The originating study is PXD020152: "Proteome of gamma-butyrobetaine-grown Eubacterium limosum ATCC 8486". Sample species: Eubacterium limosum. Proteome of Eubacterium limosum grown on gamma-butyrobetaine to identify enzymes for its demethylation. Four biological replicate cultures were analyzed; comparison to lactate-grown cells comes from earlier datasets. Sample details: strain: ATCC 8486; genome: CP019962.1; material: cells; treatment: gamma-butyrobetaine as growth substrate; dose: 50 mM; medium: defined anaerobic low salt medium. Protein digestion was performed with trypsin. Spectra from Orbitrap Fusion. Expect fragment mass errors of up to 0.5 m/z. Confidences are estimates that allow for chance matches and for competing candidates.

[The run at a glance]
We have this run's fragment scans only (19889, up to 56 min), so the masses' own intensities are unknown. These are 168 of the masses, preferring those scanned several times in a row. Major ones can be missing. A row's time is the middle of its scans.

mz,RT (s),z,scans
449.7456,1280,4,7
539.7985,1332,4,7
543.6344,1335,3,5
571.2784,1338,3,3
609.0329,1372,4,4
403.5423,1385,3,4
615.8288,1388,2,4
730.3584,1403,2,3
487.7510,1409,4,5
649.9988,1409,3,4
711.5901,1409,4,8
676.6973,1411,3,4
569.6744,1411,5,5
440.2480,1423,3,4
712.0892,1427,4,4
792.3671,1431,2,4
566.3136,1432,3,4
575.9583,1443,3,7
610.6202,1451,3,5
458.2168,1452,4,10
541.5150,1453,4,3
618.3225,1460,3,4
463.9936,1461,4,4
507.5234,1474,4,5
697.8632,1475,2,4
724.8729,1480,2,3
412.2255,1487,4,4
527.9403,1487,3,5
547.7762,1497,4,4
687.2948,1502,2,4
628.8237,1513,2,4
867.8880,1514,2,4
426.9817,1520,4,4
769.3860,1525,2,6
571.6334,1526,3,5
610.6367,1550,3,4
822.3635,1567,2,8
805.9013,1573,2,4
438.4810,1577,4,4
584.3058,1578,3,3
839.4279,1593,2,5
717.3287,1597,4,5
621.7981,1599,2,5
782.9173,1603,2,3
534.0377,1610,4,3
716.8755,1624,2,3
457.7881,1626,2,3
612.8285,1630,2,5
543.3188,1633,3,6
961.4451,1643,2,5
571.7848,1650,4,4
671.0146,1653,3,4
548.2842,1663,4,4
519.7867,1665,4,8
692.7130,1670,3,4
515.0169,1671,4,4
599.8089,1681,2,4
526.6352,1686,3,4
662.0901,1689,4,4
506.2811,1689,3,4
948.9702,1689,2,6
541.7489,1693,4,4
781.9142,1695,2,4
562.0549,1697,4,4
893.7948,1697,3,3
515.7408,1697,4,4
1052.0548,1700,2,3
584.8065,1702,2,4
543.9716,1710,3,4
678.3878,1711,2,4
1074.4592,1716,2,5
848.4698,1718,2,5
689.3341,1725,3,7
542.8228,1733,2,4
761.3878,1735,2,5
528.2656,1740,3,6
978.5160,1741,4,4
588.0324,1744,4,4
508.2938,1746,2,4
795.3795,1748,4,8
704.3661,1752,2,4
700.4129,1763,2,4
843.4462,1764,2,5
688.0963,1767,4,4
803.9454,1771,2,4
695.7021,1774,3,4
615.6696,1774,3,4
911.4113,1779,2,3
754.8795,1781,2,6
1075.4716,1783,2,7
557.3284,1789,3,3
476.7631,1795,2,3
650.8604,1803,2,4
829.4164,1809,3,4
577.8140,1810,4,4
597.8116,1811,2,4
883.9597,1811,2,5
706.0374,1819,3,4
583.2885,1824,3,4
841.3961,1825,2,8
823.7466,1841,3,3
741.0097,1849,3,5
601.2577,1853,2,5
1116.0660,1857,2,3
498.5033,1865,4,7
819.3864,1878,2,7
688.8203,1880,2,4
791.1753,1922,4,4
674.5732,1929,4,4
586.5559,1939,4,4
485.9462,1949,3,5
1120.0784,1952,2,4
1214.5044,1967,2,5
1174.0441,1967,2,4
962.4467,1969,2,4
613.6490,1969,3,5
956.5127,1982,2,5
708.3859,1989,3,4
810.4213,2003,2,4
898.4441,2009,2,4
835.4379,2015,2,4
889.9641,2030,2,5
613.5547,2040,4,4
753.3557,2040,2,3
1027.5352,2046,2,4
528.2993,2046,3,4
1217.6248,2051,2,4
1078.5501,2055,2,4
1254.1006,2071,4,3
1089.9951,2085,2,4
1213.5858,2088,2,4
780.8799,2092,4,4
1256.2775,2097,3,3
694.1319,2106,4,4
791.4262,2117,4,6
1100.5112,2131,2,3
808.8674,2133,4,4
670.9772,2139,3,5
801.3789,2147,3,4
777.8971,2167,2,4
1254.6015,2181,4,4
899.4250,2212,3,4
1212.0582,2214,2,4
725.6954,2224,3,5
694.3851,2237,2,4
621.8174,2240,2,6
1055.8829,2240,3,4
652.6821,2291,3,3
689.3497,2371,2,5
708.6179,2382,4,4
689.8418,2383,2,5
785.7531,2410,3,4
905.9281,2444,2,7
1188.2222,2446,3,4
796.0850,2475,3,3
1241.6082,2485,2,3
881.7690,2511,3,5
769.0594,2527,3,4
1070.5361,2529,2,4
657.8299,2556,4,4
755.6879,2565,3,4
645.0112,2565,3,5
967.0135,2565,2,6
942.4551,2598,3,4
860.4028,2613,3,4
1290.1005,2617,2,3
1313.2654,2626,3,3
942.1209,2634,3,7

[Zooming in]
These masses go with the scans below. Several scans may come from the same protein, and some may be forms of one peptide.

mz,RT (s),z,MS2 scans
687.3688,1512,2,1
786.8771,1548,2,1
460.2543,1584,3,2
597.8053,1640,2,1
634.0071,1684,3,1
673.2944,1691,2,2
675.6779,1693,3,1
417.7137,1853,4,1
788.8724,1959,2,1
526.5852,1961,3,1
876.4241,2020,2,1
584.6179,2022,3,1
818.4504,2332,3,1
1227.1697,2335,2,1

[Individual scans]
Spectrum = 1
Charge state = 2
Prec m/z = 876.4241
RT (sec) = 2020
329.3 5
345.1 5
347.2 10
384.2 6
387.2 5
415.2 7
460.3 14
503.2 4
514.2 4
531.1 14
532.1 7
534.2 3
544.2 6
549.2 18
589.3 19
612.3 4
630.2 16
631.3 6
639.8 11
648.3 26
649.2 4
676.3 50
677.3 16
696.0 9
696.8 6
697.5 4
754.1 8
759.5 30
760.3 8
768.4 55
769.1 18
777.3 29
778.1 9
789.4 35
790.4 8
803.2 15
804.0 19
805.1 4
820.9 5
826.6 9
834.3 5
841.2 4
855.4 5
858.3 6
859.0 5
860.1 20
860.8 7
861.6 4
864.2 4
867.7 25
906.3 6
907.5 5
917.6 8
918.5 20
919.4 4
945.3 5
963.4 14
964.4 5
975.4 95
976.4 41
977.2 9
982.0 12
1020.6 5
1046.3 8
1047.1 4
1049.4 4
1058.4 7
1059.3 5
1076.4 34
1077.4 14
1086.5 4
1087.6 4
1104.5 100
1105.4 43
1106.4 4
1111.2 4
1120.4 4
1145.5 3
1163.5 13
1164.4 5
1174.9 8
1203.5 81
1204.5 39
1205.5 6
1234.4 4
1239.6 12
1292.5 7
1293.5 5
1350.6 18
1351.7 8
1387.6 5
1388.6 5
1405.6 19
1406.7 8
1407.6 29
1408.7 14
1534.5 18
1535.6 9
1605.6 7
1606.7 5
Interpreted peaks:
y3: 347.2
y4: 460.3
y5: 589.3
y6: 676.3
y7: 789.4
y8: 918.5
y9: 975.4
y10: 1104.5
y11: 1203.5
y12: 1350.6
y13: 1407.6
y14^2: 768.4
b3: 345.1
b5: 549.2
b6: 648.3
b7: 777.3
b8: 834.3
b9: 963.4
b10: 1076.4
b11: 1163.5
b12: 1292.5
b13: 1405.6
b14: 1534.5
b15: 1605.6
y10-18: 1086.5
b4-18: 384.2
b5-18: 531.1
b6-18: 630.2
b9-18: 945.3
b10-18: 1058.4
b11-18: 1145.5
b13-18: 1387.6
b13-17: 1388.6
precursor-18^2: 867.7
b6+i: 649.2
y6+i: 677.3
b7+i: 778.1
y7+i: 790.4
y8+i: 919.4
b9+i: 964.4
y9+i: 976.4
b10+i: 1077.4
y10+i: 1105.4
b11+i: 1164.4
y11+i: 1204.5
b12+i: 1293.5
y12+i: 1351.7
b13+i: 1406.7
y13+i: 1408.7
b15+i: 1606.7
Candidate peptides: {"SEQGFVEGEISELEAK": 0.99}
From: Transcription elongation factor GreA (greA, A0AAC9QTA2)

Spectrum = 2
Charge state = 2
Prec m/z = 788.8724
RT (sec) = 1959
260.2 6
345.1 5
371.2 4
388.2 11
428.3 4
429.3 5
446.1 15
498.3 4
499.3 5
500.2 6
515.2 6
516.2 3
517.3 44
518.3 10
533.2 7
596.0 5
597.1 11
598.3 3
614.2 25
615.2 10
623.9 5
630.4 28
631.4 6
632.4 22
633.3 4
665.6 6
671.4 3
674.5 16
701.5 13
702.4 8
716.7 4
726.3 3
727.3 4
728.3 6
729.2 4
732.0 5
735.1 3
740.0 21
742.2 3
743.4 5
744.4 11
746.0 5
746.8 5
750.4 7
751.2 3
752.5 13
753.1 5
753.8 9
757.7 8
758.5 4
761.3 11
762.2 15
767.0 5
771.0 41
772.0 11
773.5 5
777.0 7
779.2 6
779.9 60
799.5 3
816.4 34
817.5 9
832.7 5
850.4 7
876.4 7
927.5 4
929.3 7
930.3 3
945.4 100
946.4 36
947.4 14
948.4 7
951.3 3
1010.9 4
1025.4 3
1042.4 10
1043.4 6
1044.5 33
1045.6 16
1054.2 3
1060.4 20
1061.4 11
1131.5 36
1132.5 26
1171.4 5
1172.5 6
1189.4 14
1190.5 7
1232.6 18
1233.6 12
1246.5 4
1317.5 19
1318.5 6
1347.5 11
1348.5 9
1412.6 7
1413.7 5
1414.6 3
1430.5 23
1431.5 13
Interpreted peaks:
y2: 260.2
y3: 388.2
y4: 517.3
y5: 630.4
y6: 701.5
y7: 816.4
y8: 945.4
y9: 1044.5
y10: 1131.5
y11: 1232.6
y12: 1347.5
y12^2: 674.5
b3: 345.1
b4: 446.1
b5: 533.2
b6: 632.4
b7: 761.3
b8: 876.4
b10: 1060.4
b11: 1189.4
b12: 1317.5
b13: 1430.5
y3-17: 371.2
y4-18: 499.3
y4-17: 500.2
y8-18: 927.5
b5-18: 515.2
b6-18: 614.2
b9-18: 929.3
b10-18: 1042.4
b11-18: 1171.4
b11-17: 1172.5
b13-18: 1412.6
precursor-18^2: 779.9
y4+i: 518.3
y5+i: 631.4
b6+i: 633.3
y6+i: 702.4
y7+i: 817.5
y8+i: 946.4
y9+i: 1045.6
b10+i: 1061.4
y10+i: 1132.5
b11+i: 1190.5
y11+i: 1233.6
b12+i: 1318.5
y12+i: 1348.5
b13+i: 1431.5
Candidate peptides: {"NDDTSVEDALEQLK": 0.99}
From: 1-(5-phosphoribosyl)-5-amino-4-imidazole-carboxylate carboxylase (B2M23_01615, A0AAC9QRC4)

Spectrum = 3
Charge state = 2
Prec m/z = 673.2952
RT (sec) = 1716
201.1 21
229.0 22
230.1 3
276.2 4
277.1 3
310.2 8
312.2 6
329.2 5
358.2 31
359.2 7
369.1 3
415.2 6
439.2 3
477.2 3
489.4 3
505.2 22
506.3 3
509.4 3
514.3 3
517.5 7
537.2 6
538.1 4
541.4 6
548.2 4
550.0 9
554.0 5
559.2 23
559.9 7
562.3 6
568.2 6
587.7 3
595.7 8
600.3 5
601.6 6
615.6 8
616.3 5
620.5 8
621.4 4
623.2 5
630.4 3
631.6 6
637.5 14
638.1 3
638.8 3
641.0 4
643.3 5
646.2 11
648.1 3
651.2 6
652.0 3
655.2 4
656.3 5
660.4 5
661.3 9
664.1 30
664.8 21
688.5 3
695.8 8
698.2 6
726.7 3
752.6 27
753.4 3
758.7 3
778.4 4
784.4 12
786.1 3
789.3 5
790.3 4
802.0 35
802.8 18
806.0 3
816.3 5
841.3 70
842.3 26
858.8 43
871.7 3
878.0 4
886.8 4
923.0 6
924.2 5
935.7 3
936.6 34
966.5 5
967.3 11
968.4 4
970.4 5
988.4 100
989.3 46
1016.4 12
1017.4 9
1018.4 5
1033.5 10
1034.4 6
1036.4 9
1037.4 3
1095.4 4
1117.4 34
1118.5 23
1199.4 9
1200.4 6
Interpreted peaks:
y2: 310.2
y3: 439.2
y4: 568.2
y6: 784.4
y7: 841.3
y8: 988.4
y9: 1117.4
y9^2: 559.2
b2: 229.0
b3: 358.2
b4: 505.2
b5: 562.3
b7: 778.4
b9: 1036.4
b10: 1199.4
y5-18: 651.2
y8-18: 970.4
a2: 201.1
a4: 477.2
precursor-18^2: 664.1
b3+i: 359.2
b4+i: 506.3
y7+i: 842.3
y8+i: 989.3
b9+i: 1037.4
y9+i: 1118.5
b10+i: 1200.4
Candidate peptides: {"DLEFGDTEEYK": 0.99}
From: Transcription elongation factor GreA (greA, A0AAC9QTA2)

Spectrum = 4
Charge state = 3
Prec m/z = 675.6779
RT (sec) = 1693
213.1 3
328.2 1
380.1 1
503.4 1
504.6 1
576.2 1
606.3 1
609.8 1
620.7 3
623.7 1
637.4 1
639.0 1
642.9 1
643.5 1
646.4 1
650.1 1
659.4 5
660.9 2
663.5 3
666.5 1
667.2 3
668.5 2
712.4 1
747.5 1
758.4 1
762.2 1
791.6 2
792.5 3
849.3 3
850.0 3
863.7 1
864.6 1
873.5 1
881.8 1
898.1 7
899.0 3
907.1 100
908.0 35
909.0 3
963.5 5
Interpreted peaks:
y7: 659.4
y12^2: 620.7
y16^2: 849.3
y17^2: 907.1
y18^2: 963.5
b2: 213.1
y13-18^2: 668.5
y17-18^2: 898.1
Candidate peptides: {"VIDDNDIHTEDVGVGSIVK": 0.99}
From: Transcription elongation factor GreA (greA, A0AAC9QTA2)

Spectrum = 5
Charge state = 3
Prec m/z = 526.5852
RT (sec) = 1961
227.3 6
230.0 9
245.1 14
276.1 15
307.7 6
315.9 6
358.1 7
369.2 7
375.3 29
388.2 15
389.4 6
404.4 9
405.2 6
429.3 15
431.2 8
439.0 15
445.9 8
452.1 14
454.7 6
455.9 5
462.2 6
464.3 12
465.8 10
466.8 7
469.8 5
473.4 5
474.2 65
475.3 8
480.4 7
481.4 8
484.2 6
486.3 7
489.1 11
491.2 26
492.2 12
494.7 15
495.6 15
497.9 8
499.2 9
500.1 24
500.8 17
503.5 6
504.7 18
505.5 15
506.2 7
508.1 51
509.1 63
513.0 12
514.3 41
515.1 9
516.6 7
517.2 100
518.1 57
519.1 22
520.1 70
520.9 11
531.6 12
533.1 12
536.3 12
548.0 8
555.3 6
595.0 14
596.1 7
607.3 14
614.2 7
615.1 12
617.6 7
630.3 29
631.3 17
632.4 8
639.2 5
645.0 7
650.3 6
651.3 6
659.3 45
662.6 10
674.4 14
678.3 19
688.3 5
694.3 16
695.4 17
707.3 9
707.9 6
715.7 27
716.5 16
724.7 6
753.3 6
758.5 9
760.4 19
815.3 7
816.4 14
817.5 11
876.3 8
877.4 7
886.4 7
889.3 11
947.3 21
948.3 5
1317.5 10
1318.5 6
Interpreted peaks:
y3: 388.2
y4: 517.2
y5: 630.3
y7: 816.4
y8^2: 473.4
y12^2: 674.4
b2: 230.0
b4: 445.9
b5: 533.1
b8: 876.3
b8^2: 439.0
b9: 947.3
b9^2: 474.2
b12: 1317.5
b12^2: 659.3
b13^2: 715.7
y4-18: 499.2
b6-18: 614.2
b6-17: 615.1
b12-18^2: 650.3
precursor-18^3: 520.1
b9+i: 948.3
b12+i: 1318.5
Candidate peptides: {"NDDTSVEDALEQLK with an M+1 precursor": 0.99}
From: 1-(5-phosphoribosyl)-5-amino-4-imidazole-carboxylate carboxylase (B2M23_01615, A0AAC9QRC4)

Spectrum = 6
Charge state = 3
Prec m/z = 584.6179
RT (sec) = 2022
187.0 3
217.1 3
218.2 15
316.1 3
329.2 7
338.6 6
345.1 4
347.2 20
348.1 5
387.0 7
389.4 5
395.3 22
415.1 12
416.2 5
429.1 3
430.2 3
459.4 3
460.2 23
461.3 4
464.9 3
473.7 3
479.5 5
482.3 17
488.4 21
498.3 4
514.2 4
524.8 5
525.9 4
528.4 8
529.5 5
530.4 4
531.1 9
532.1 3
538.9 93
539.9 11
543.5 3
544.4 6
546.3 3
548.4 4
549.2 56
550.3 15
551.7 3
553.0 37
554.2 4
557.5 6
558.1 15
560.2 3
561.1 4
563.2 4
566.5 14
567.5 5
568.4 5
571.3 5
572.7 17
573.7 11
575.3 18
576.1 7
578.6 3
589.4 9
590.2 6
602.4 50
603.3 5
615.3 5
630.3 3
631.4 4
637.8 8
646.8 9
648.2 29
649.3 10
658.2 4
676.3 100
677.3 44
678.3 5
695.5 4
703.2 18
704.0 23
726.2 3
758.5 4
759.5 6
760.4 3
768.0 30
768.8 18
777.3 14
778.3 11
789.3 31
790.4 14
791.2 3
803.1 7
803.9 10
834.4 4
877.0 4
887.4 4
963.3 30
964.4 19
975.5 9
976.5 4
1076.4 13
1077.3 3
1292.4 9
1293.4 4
The same neutral mass as scan 1, at another charge and at about the same time. Recurring here: that scan's b10, b12, y3, y4, y5, y6, y7 and y9.
Interpreted peaks:
y2: 218.2
y3: 347.2
y4: 460.2
y5: 589.4
y6: 676.3
y6^2: 338.6
y7: 789.3
y7^2: 395.3
y9: 975.5
y9^2: 488.4
y10^2: 553.0
y11^2: 602.4
b2: 217.1
b3: 345.1
b5: 549.2
b6: 648.2
b7: 777.3
b8: 834.4
b9: 963.3
b9^2: 482.3
b10: 1076.4
b10^2: 538.9
b12: 1292.4
b12^2: 646.8
b13^2: 703.2
b14^2: 768.0
y3-18: 329.2
y5-18: 571.3
b5-18: 531.1
b6-18: 630.3
b12-18^2: 637.8
y4+i: 461.3
b5-18+i: 532.1
b5+i: 550.3
b6+i: 649.3
y6+i: 677.3
y7+i: 790.4
b9+i: 964.4
y9+i: 976.5
b10+i: 1077.3
b12+i: 1293.4
Candidate peptides: {"SEQGFVEGEISELEAK": 0.99}
From: Transcription elongation factor GreA (greA, A0AAC9QTA2)

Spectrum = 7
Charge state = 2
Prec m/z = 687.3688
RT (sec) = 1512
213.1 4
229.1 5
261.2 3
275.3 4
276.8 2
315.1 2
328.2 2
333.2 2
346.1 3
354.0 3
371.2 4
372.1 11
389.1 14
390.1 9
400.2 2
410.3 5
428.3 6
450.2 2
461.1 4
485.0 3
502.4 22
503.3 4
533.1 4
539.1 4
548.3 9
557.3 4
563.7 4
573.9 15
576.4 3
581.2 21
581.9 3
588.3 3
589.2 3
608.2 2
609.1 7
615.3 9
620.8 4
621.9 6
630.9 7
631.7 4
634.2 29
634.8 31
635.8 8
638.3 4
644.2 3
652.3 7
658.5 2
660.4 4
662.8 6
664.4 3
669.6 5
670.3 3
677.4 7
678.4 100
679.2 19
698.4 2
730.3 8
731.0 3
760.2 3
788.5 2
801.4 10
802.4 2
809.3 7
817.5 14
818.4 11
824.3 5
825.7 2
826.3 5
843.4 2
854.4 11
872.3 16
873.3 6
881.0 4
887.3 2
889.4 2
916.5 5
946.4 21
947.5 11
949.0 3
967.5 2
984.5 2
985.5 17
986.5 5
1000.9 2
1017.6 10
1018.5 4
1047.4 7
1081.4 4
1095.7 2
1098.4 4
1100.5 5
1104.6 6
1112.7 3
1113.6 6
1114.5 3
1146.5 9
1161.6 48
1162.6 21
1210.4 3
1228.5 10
Interpreted peaks:
y2: 261.2
y3: 389.1
y4: 502.4
y5: 615.3
y6: 730.3
y7: 817.5
y8: 946.4
y9: 1017.6
y10: 1104.6
y11: 1161.6
y11^2: 581.2
b2: 213.1
b5: 428.3
b6: 557.3
b7: 644.2
b9: 872.3
b10: 985.5
b11: 1113.6
y3-17: 372.1
b5-18: 410.3
b9-18: 854.4
b10-18: 967.5
a5: 400.2
precursor-18^2: 678.4
y4+i: 503.3
b9+i: 873.3
y8+i: 947.5
b10+i: 986.5
y9+i: 1018.5
b11+i: 1114.5
y11+i: 1162.6
Candidate peptides: {"IVGSAESDIIQNK": 0.99}
From: Transcription elongation factor GreA (greA, A0AAC9QTA2)

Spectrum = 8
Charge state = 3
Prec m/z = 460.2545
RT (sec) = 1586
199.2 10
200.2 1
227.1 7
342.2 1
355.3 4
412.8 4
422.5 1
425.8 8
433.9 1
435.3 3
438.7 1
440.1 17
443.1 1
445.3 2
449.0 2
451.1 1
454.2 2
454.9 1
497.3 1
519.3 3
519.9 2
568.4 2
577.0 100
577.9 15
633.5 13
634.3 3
Interpreted peaks:
y6^2: 355.3
y7^2: 412.8
y9^2: 519.3
y10^2: 577.0
y11^2: 633.5
b2: 227.1
a2: 199.2
Candidate peptides: {"LLDNVDVINHAR": 0.99}
From: 1-(5-phosphoribosyl)-5-amino-4-imidazole-carboxylate carboxylase (B2M23_01615, A0AAC9QRC4)

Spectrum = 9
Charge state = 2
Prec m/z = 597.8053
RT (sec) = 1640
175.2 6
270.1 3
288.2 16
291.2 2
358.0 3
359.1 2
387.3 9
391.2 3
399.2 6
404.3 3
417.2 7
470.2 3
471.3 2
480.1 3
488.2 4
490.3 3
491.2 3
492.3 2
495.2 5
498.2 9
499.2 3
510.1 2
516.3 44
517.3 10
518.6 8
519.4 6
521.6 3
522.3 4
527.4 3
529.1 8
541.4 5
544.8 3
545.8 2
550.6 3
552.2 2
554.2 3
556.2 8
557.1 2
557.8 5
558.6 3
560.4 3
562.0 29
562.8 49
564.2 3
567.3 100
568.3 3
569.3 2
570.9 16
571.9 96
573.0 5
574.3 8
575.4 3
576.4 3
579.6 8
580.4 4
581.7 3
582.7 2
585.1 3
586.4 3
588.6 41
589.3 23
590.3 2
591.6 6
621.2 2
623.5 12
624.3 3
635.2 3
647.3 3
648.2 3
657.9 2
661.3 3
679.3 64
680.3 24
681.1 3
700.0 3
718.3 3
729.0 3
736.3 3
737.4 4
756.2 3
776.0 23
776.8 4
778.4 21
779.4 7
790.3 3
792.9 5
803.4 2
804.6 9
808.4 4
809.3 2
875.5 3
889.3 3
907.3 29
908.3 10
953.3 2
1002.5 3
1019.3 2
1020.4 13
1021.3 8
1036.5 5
Interpreted peaks:
y1: 175.2
y2: 288.2
y3: 387.3
y4: 516.3
y5: 679.3
y6: 778.4
y8: 1036.5
b7: 808.4
b8: 907.3
b9: 1020.4
b7-18: 790.3
b8-18: 889.3
y4-18 or b5-18: 498.2
precursor-18^2: 588.6
y4+i: 517.3
y5+i: 680.3
y6+i: 779.4
b7+i: 809.3
b8+i: 908.3
b9+i: 1021.3
Candidate peptides: {"ASEEVYEVIR": 0.99}
From: 1-(5-phosphoribosyl)-5-amino-4-imidazole-carboxylate carboxylase (B2M23_01615, A0AAC9QRC4)

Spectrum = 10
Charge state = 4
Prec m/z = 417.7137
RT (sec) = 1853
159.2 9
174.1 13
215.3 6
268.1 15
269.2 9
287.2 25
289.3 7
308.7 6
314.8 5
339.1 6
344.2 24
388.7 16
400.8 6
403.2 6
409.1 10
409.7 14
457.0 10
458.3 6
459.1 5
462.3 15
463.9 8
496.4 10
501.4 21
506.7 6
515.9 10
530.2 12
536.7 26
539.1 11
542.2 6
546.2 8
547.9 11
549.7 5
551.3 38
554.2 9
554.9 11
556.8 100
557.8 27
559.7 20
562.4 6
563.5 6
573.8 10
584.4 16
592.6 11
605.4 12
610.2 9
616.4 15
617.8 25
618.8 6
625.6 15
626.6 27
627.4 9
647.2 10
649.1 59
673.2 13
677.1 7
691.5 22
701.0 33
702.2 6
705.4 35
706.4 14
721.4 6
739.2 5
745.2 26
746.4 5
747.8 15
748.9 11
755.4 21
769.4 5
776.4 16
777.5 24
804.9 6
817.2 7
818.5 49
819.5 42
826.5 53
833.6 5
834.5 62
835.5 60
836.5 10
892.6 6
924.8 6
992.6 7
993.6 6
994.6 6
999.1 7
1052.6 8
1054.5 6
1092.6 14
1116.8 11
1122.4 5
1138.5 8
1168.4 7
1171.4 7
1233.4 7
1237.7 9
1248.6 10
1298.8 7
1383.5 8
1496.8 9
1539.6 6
Interpreted peaks: -
Candidate peptides: unassigned

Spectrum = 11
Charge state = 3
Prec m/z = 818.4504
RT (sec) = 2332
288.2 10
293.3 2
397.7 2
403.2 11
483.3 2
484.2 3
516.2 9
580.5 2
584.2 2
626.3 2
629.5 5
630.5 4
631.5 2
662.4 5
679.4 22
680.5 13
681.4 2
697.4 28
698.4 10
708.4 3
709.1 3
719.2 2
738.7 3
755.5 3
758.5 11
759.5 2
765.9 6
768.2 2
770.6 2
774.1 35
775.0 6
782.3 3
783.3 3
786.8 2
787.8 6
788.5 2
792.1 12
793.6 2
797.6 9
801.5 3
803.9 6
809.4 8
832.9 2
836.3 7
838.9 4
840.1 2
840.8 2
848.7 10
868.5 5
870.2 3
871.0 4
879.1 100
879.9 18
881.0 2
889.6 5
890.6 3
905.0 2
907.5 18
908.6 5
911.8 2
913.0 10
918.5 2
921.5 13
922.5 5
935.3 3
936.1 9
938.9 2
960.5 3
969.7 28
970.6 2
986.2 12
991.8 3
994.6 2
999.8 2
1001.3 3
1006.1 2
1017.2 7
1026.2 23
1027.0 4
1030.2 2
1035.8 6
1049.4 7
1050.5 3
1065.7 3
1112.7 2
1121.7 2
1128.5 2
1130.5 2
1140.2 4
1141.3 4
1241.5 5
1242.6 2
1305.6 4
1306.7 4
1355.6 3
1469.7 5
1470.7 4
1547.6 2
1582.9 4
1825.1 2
Interpreted peaks:
y2: 288.2
y3: 403.2
y4: 516.2
y5: 629.5
y6: 758.5
y7: 921.5
y8: 1049.4
y13^2: 774.1
y15^2: 879.1
y17^2: 986.2
y18^2: 1035.8
b5: 483.3
b6: 584.2
b7: 697.4
b9: 907.5
b13: 1305.6
b16^2: 848.7
b17^2: 913.0
b18^2: 969.7
b19^2: 1026.2
b7-18: 679.4
b9-18: 889.6
b18-18^2: 960.5
b7+i: 698.4
y6+i: 759.5
b9+i: 908.6
y7+i: 922.5
y8+i: 1050.5
b13+i: 1306.7
Candidate peptides: {"VGQVVTIPIPDGEVQYEILDIR": 0.99}
From: Transcription elongation factor GreA (greA, A0AAC9QTA2)

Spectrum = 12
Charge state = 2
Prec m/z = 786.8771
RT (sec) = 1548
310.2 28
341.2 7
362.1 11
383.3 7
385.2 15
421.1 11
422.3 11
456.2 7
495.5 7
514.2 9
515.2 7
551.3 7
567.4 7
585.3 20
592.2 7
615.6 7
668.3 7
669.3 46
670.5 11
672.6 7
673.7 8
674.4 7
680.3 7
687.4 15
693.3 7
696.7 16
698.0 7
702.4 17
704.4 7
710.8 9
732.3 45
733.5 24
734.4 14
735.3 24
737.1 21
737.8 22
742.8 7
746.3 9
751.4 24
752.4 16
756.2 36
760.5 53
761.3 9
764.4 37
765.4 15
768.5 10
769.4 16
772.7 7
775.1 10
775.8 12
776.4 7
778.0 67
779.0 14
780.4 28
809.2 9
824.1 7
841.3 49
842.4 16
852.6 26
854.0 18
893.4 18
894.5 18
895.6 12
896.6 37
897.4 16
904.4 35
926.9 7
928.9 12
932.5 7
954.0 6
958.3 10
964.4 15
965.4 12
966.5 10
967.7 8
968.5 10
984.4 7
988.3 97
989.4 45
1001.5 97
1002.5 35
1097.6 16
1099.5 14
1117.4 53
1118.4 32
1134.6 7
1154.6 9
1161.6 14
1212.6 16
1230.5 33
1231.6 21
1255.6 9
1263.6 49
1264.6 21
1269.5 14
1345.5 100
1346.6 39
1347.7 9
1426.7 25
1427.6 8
Relative to scan 3, the neutral mass is about 227.16 Da heavier. The peaks in common include scan 3's y2, y7, y8 and y9. Shifted by that mass: that scan's b2 to 456.2 (b4 here), b3 to 585.3 (b5 here), b4 to 732.3 (b6 here), b9 to 1263.6 (b11 here), b10 to 1426.7 (b12 here).
Interpreted peaks:
y2: 310.2
y5: 669.3
y7: 841.3
y8: 988.3
y9: 1117.4
y10: 1230.5
y11: 1345.5
b4: 456.2
b5: 585.3
b6: 732.3
b8: 904.4
b10: 1134.6
b11: 1263.6
b12: 1426.7
y4-17: 551.3
a6: 704.4
y3-18 or y7^2: 421.1
precursor-18^2: 778.0
y5+i: 670.5
b6+i: 733.5
y7+i: 842.4
y8+i: 989.4
y9+i: 1118.4
y10+i: 1231.6
b11+i: 1264.6
y11+i: 1346.6
b12+i: 1427.6
Candidate peptides: {"VKDLEFGDTEEYK": 0.99}
From: Transcription elongation factor GreA (greA, A0AAC9QTA2)

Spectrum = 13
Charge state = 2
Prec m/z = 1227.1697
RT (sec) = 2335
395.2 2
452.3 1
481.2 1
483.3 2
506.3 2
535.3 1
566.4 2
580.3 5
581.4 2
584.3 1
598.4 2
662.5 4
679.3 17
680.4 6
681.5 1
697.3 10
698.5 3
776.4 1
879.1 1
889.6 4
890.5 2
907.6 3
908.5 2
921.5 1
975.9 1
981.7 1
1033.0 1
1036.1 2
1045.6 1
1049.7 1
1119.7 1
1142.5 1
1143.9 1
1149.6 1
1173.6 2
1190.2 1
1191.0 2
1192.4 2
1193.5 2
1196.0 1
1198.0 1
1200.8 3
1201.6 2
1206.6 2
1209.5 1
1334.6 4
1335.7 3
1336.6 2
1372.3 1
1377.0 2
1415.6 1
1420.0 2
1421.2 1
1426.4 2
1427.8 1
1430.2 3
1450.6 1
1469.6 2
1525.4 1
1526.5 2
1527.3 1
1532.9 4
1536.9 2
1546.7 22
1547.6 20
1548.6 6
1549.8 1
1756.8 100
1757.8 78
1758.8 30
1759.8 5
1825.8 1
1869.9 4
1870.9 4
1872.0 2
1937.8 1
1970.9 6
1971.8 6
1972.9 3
Interpreted peaks:
y11: 1334.6
y13: 1546.7
y15: 1756.8
y16: 1869.9
y17: 1970.9
b7: 697.3
b9: 907.6
b15: 1532.9
b7-18: 679.3
b9-18: 889.6
b7+i: 698.5
b9+i: 908.5
y11+i: 1335.7
y13+i: 1547.6
y15+i: 1757.8
y16+i: 1870.9
y17+i: 1971.8
Candidate peptides: {"VGQVVTIPIPDGEVQYEILDIR": 0.90}
From: Transcription elongation factor GreA (greA, A0AAC9QTA2)

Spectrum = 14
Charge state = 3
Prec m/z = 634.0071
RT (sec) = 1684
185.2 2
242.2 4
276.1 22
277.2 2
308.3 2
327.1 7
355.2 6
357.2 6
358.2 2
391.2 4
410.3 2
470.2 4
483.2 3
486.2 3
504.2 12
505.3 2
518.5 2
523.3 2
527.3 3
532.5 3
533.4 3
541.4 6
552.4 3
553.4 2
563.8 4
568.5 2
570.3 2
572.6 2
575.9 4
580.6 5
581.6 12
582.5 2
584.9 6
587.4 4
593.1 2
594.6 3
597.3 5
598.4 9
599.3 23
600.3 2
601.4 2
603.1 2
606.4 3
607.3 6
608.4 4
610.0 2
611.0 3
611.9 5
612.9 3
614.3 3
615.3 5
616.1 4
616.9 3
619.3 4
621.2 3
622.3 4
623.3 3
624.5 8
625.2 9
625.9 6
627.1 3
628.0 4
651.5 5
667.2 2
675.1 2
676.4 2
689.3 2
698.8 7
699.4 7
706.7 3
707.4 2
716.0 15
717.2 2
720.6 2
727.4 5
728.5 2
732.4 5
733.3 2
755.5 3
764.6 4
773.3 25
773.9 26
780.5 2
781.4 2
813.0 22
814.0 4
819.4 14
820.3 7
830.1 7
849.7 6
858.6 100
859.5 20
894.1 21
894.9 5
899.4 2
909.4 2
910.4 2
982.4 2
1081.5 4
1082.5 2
Interpreted peaks:
y2: 276.1
y3: 391.2
y4: 504.2
y6: 732.4
y7: 819.4
y11^2: 587.4
y12^2: 651.5
y13^2: 716.0
y14^2: 773.3
y16^2: 858.6
y17^2: 894.1
b3: 242.2
b4: 355.2
b5: 470.2
b6: 599.3
b7: 727.4
b10: 982.4
b11: 1081.5
b12^2: 584.9
b16^2: 813.0
y4-18: 486.2
y5-18: 615.3
b13-18^2: 625.2
y4+i: 505.3
b6+i: 600.3
b7+i: 728.5
y6+i: 733.3
y7+i: 820.3
b11+i: 1082.5
Candidate peptides: {"IAGLDEKPGTVSVEIDTR": 0.99}
From: Carbon-nitrogen hydrolase family protein (PTZ04_08445, A0ABT5UQQ3)

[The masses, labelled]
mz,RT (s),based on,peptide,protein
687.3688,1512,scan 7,IVGSAESDIIQNK,greA
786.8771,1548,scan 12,VKDLEFGDTEEYK,greA
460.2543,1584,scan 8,LLDNVDVINHAR,1-(5-phosphoribosyl)-5-amino-4-imidazole-carboxylate carboxylase (A0AAC9QRC4)
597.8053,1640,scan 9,ASEEVYEVIR,1-(5-phosphoribosyl)-5-amino-4-imidazole-carboxylate carboxylase (A0AAC9QRC4)
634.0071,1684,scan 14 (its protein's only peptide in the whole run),IAGLDEKPGTVSVEIDTR,Carbon-nitrogen hydrolase family protein (A0ABT5UQQ3) (rests on one peptide)
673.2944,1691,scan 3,DLEFGDTEEYK,greA
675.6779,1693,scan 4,VIDDNDIHTEDVGVGSIVK,greA
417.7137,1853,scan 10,unknown,-
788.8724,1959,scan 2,NDDTSVEDALEQLK,1-(5-phosphoribosyl)-5-amino-4-imidazole-carboxylate carboxylase (A0AAC9QRC4)
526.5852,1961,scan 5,NDDTSVEDALEQLK with an M+1 precursor,1-(5-phosphoribosyl)-5-amino-4-imidazole-carboxylate carboxylase (A0AAC9QRC4)
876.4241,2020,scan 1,SEQGFVEGEISELEAK,greA
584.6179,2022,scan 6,SEQGFVEGEISELEAK,greA
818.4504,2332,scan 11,VGQVVTIPIPDGEVQYEILDIR,greA
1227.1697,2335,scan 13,VGQVVTIPIPDGEVQYEILDIR,greA

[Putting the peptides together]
- Scans 1, 3, 4, 6, 7, 11, 12 and 13: 6 peptides of Transcription elongation factor GreA (greA, A0AAC9QTA2). These scans cover residues 58-73, 79-123 and 139-160 of its 161 residues.
- Scans 2, 5, 8 and 9: 3 peptides of 1-(5-phosphoribosyl)-5-amino-4-imidazole-carboxylate carboxylase (B2M23_01615, A0AAC9QRC4). These scans cover residues 15-28, 84-93 and 163-174 of its 250 residues.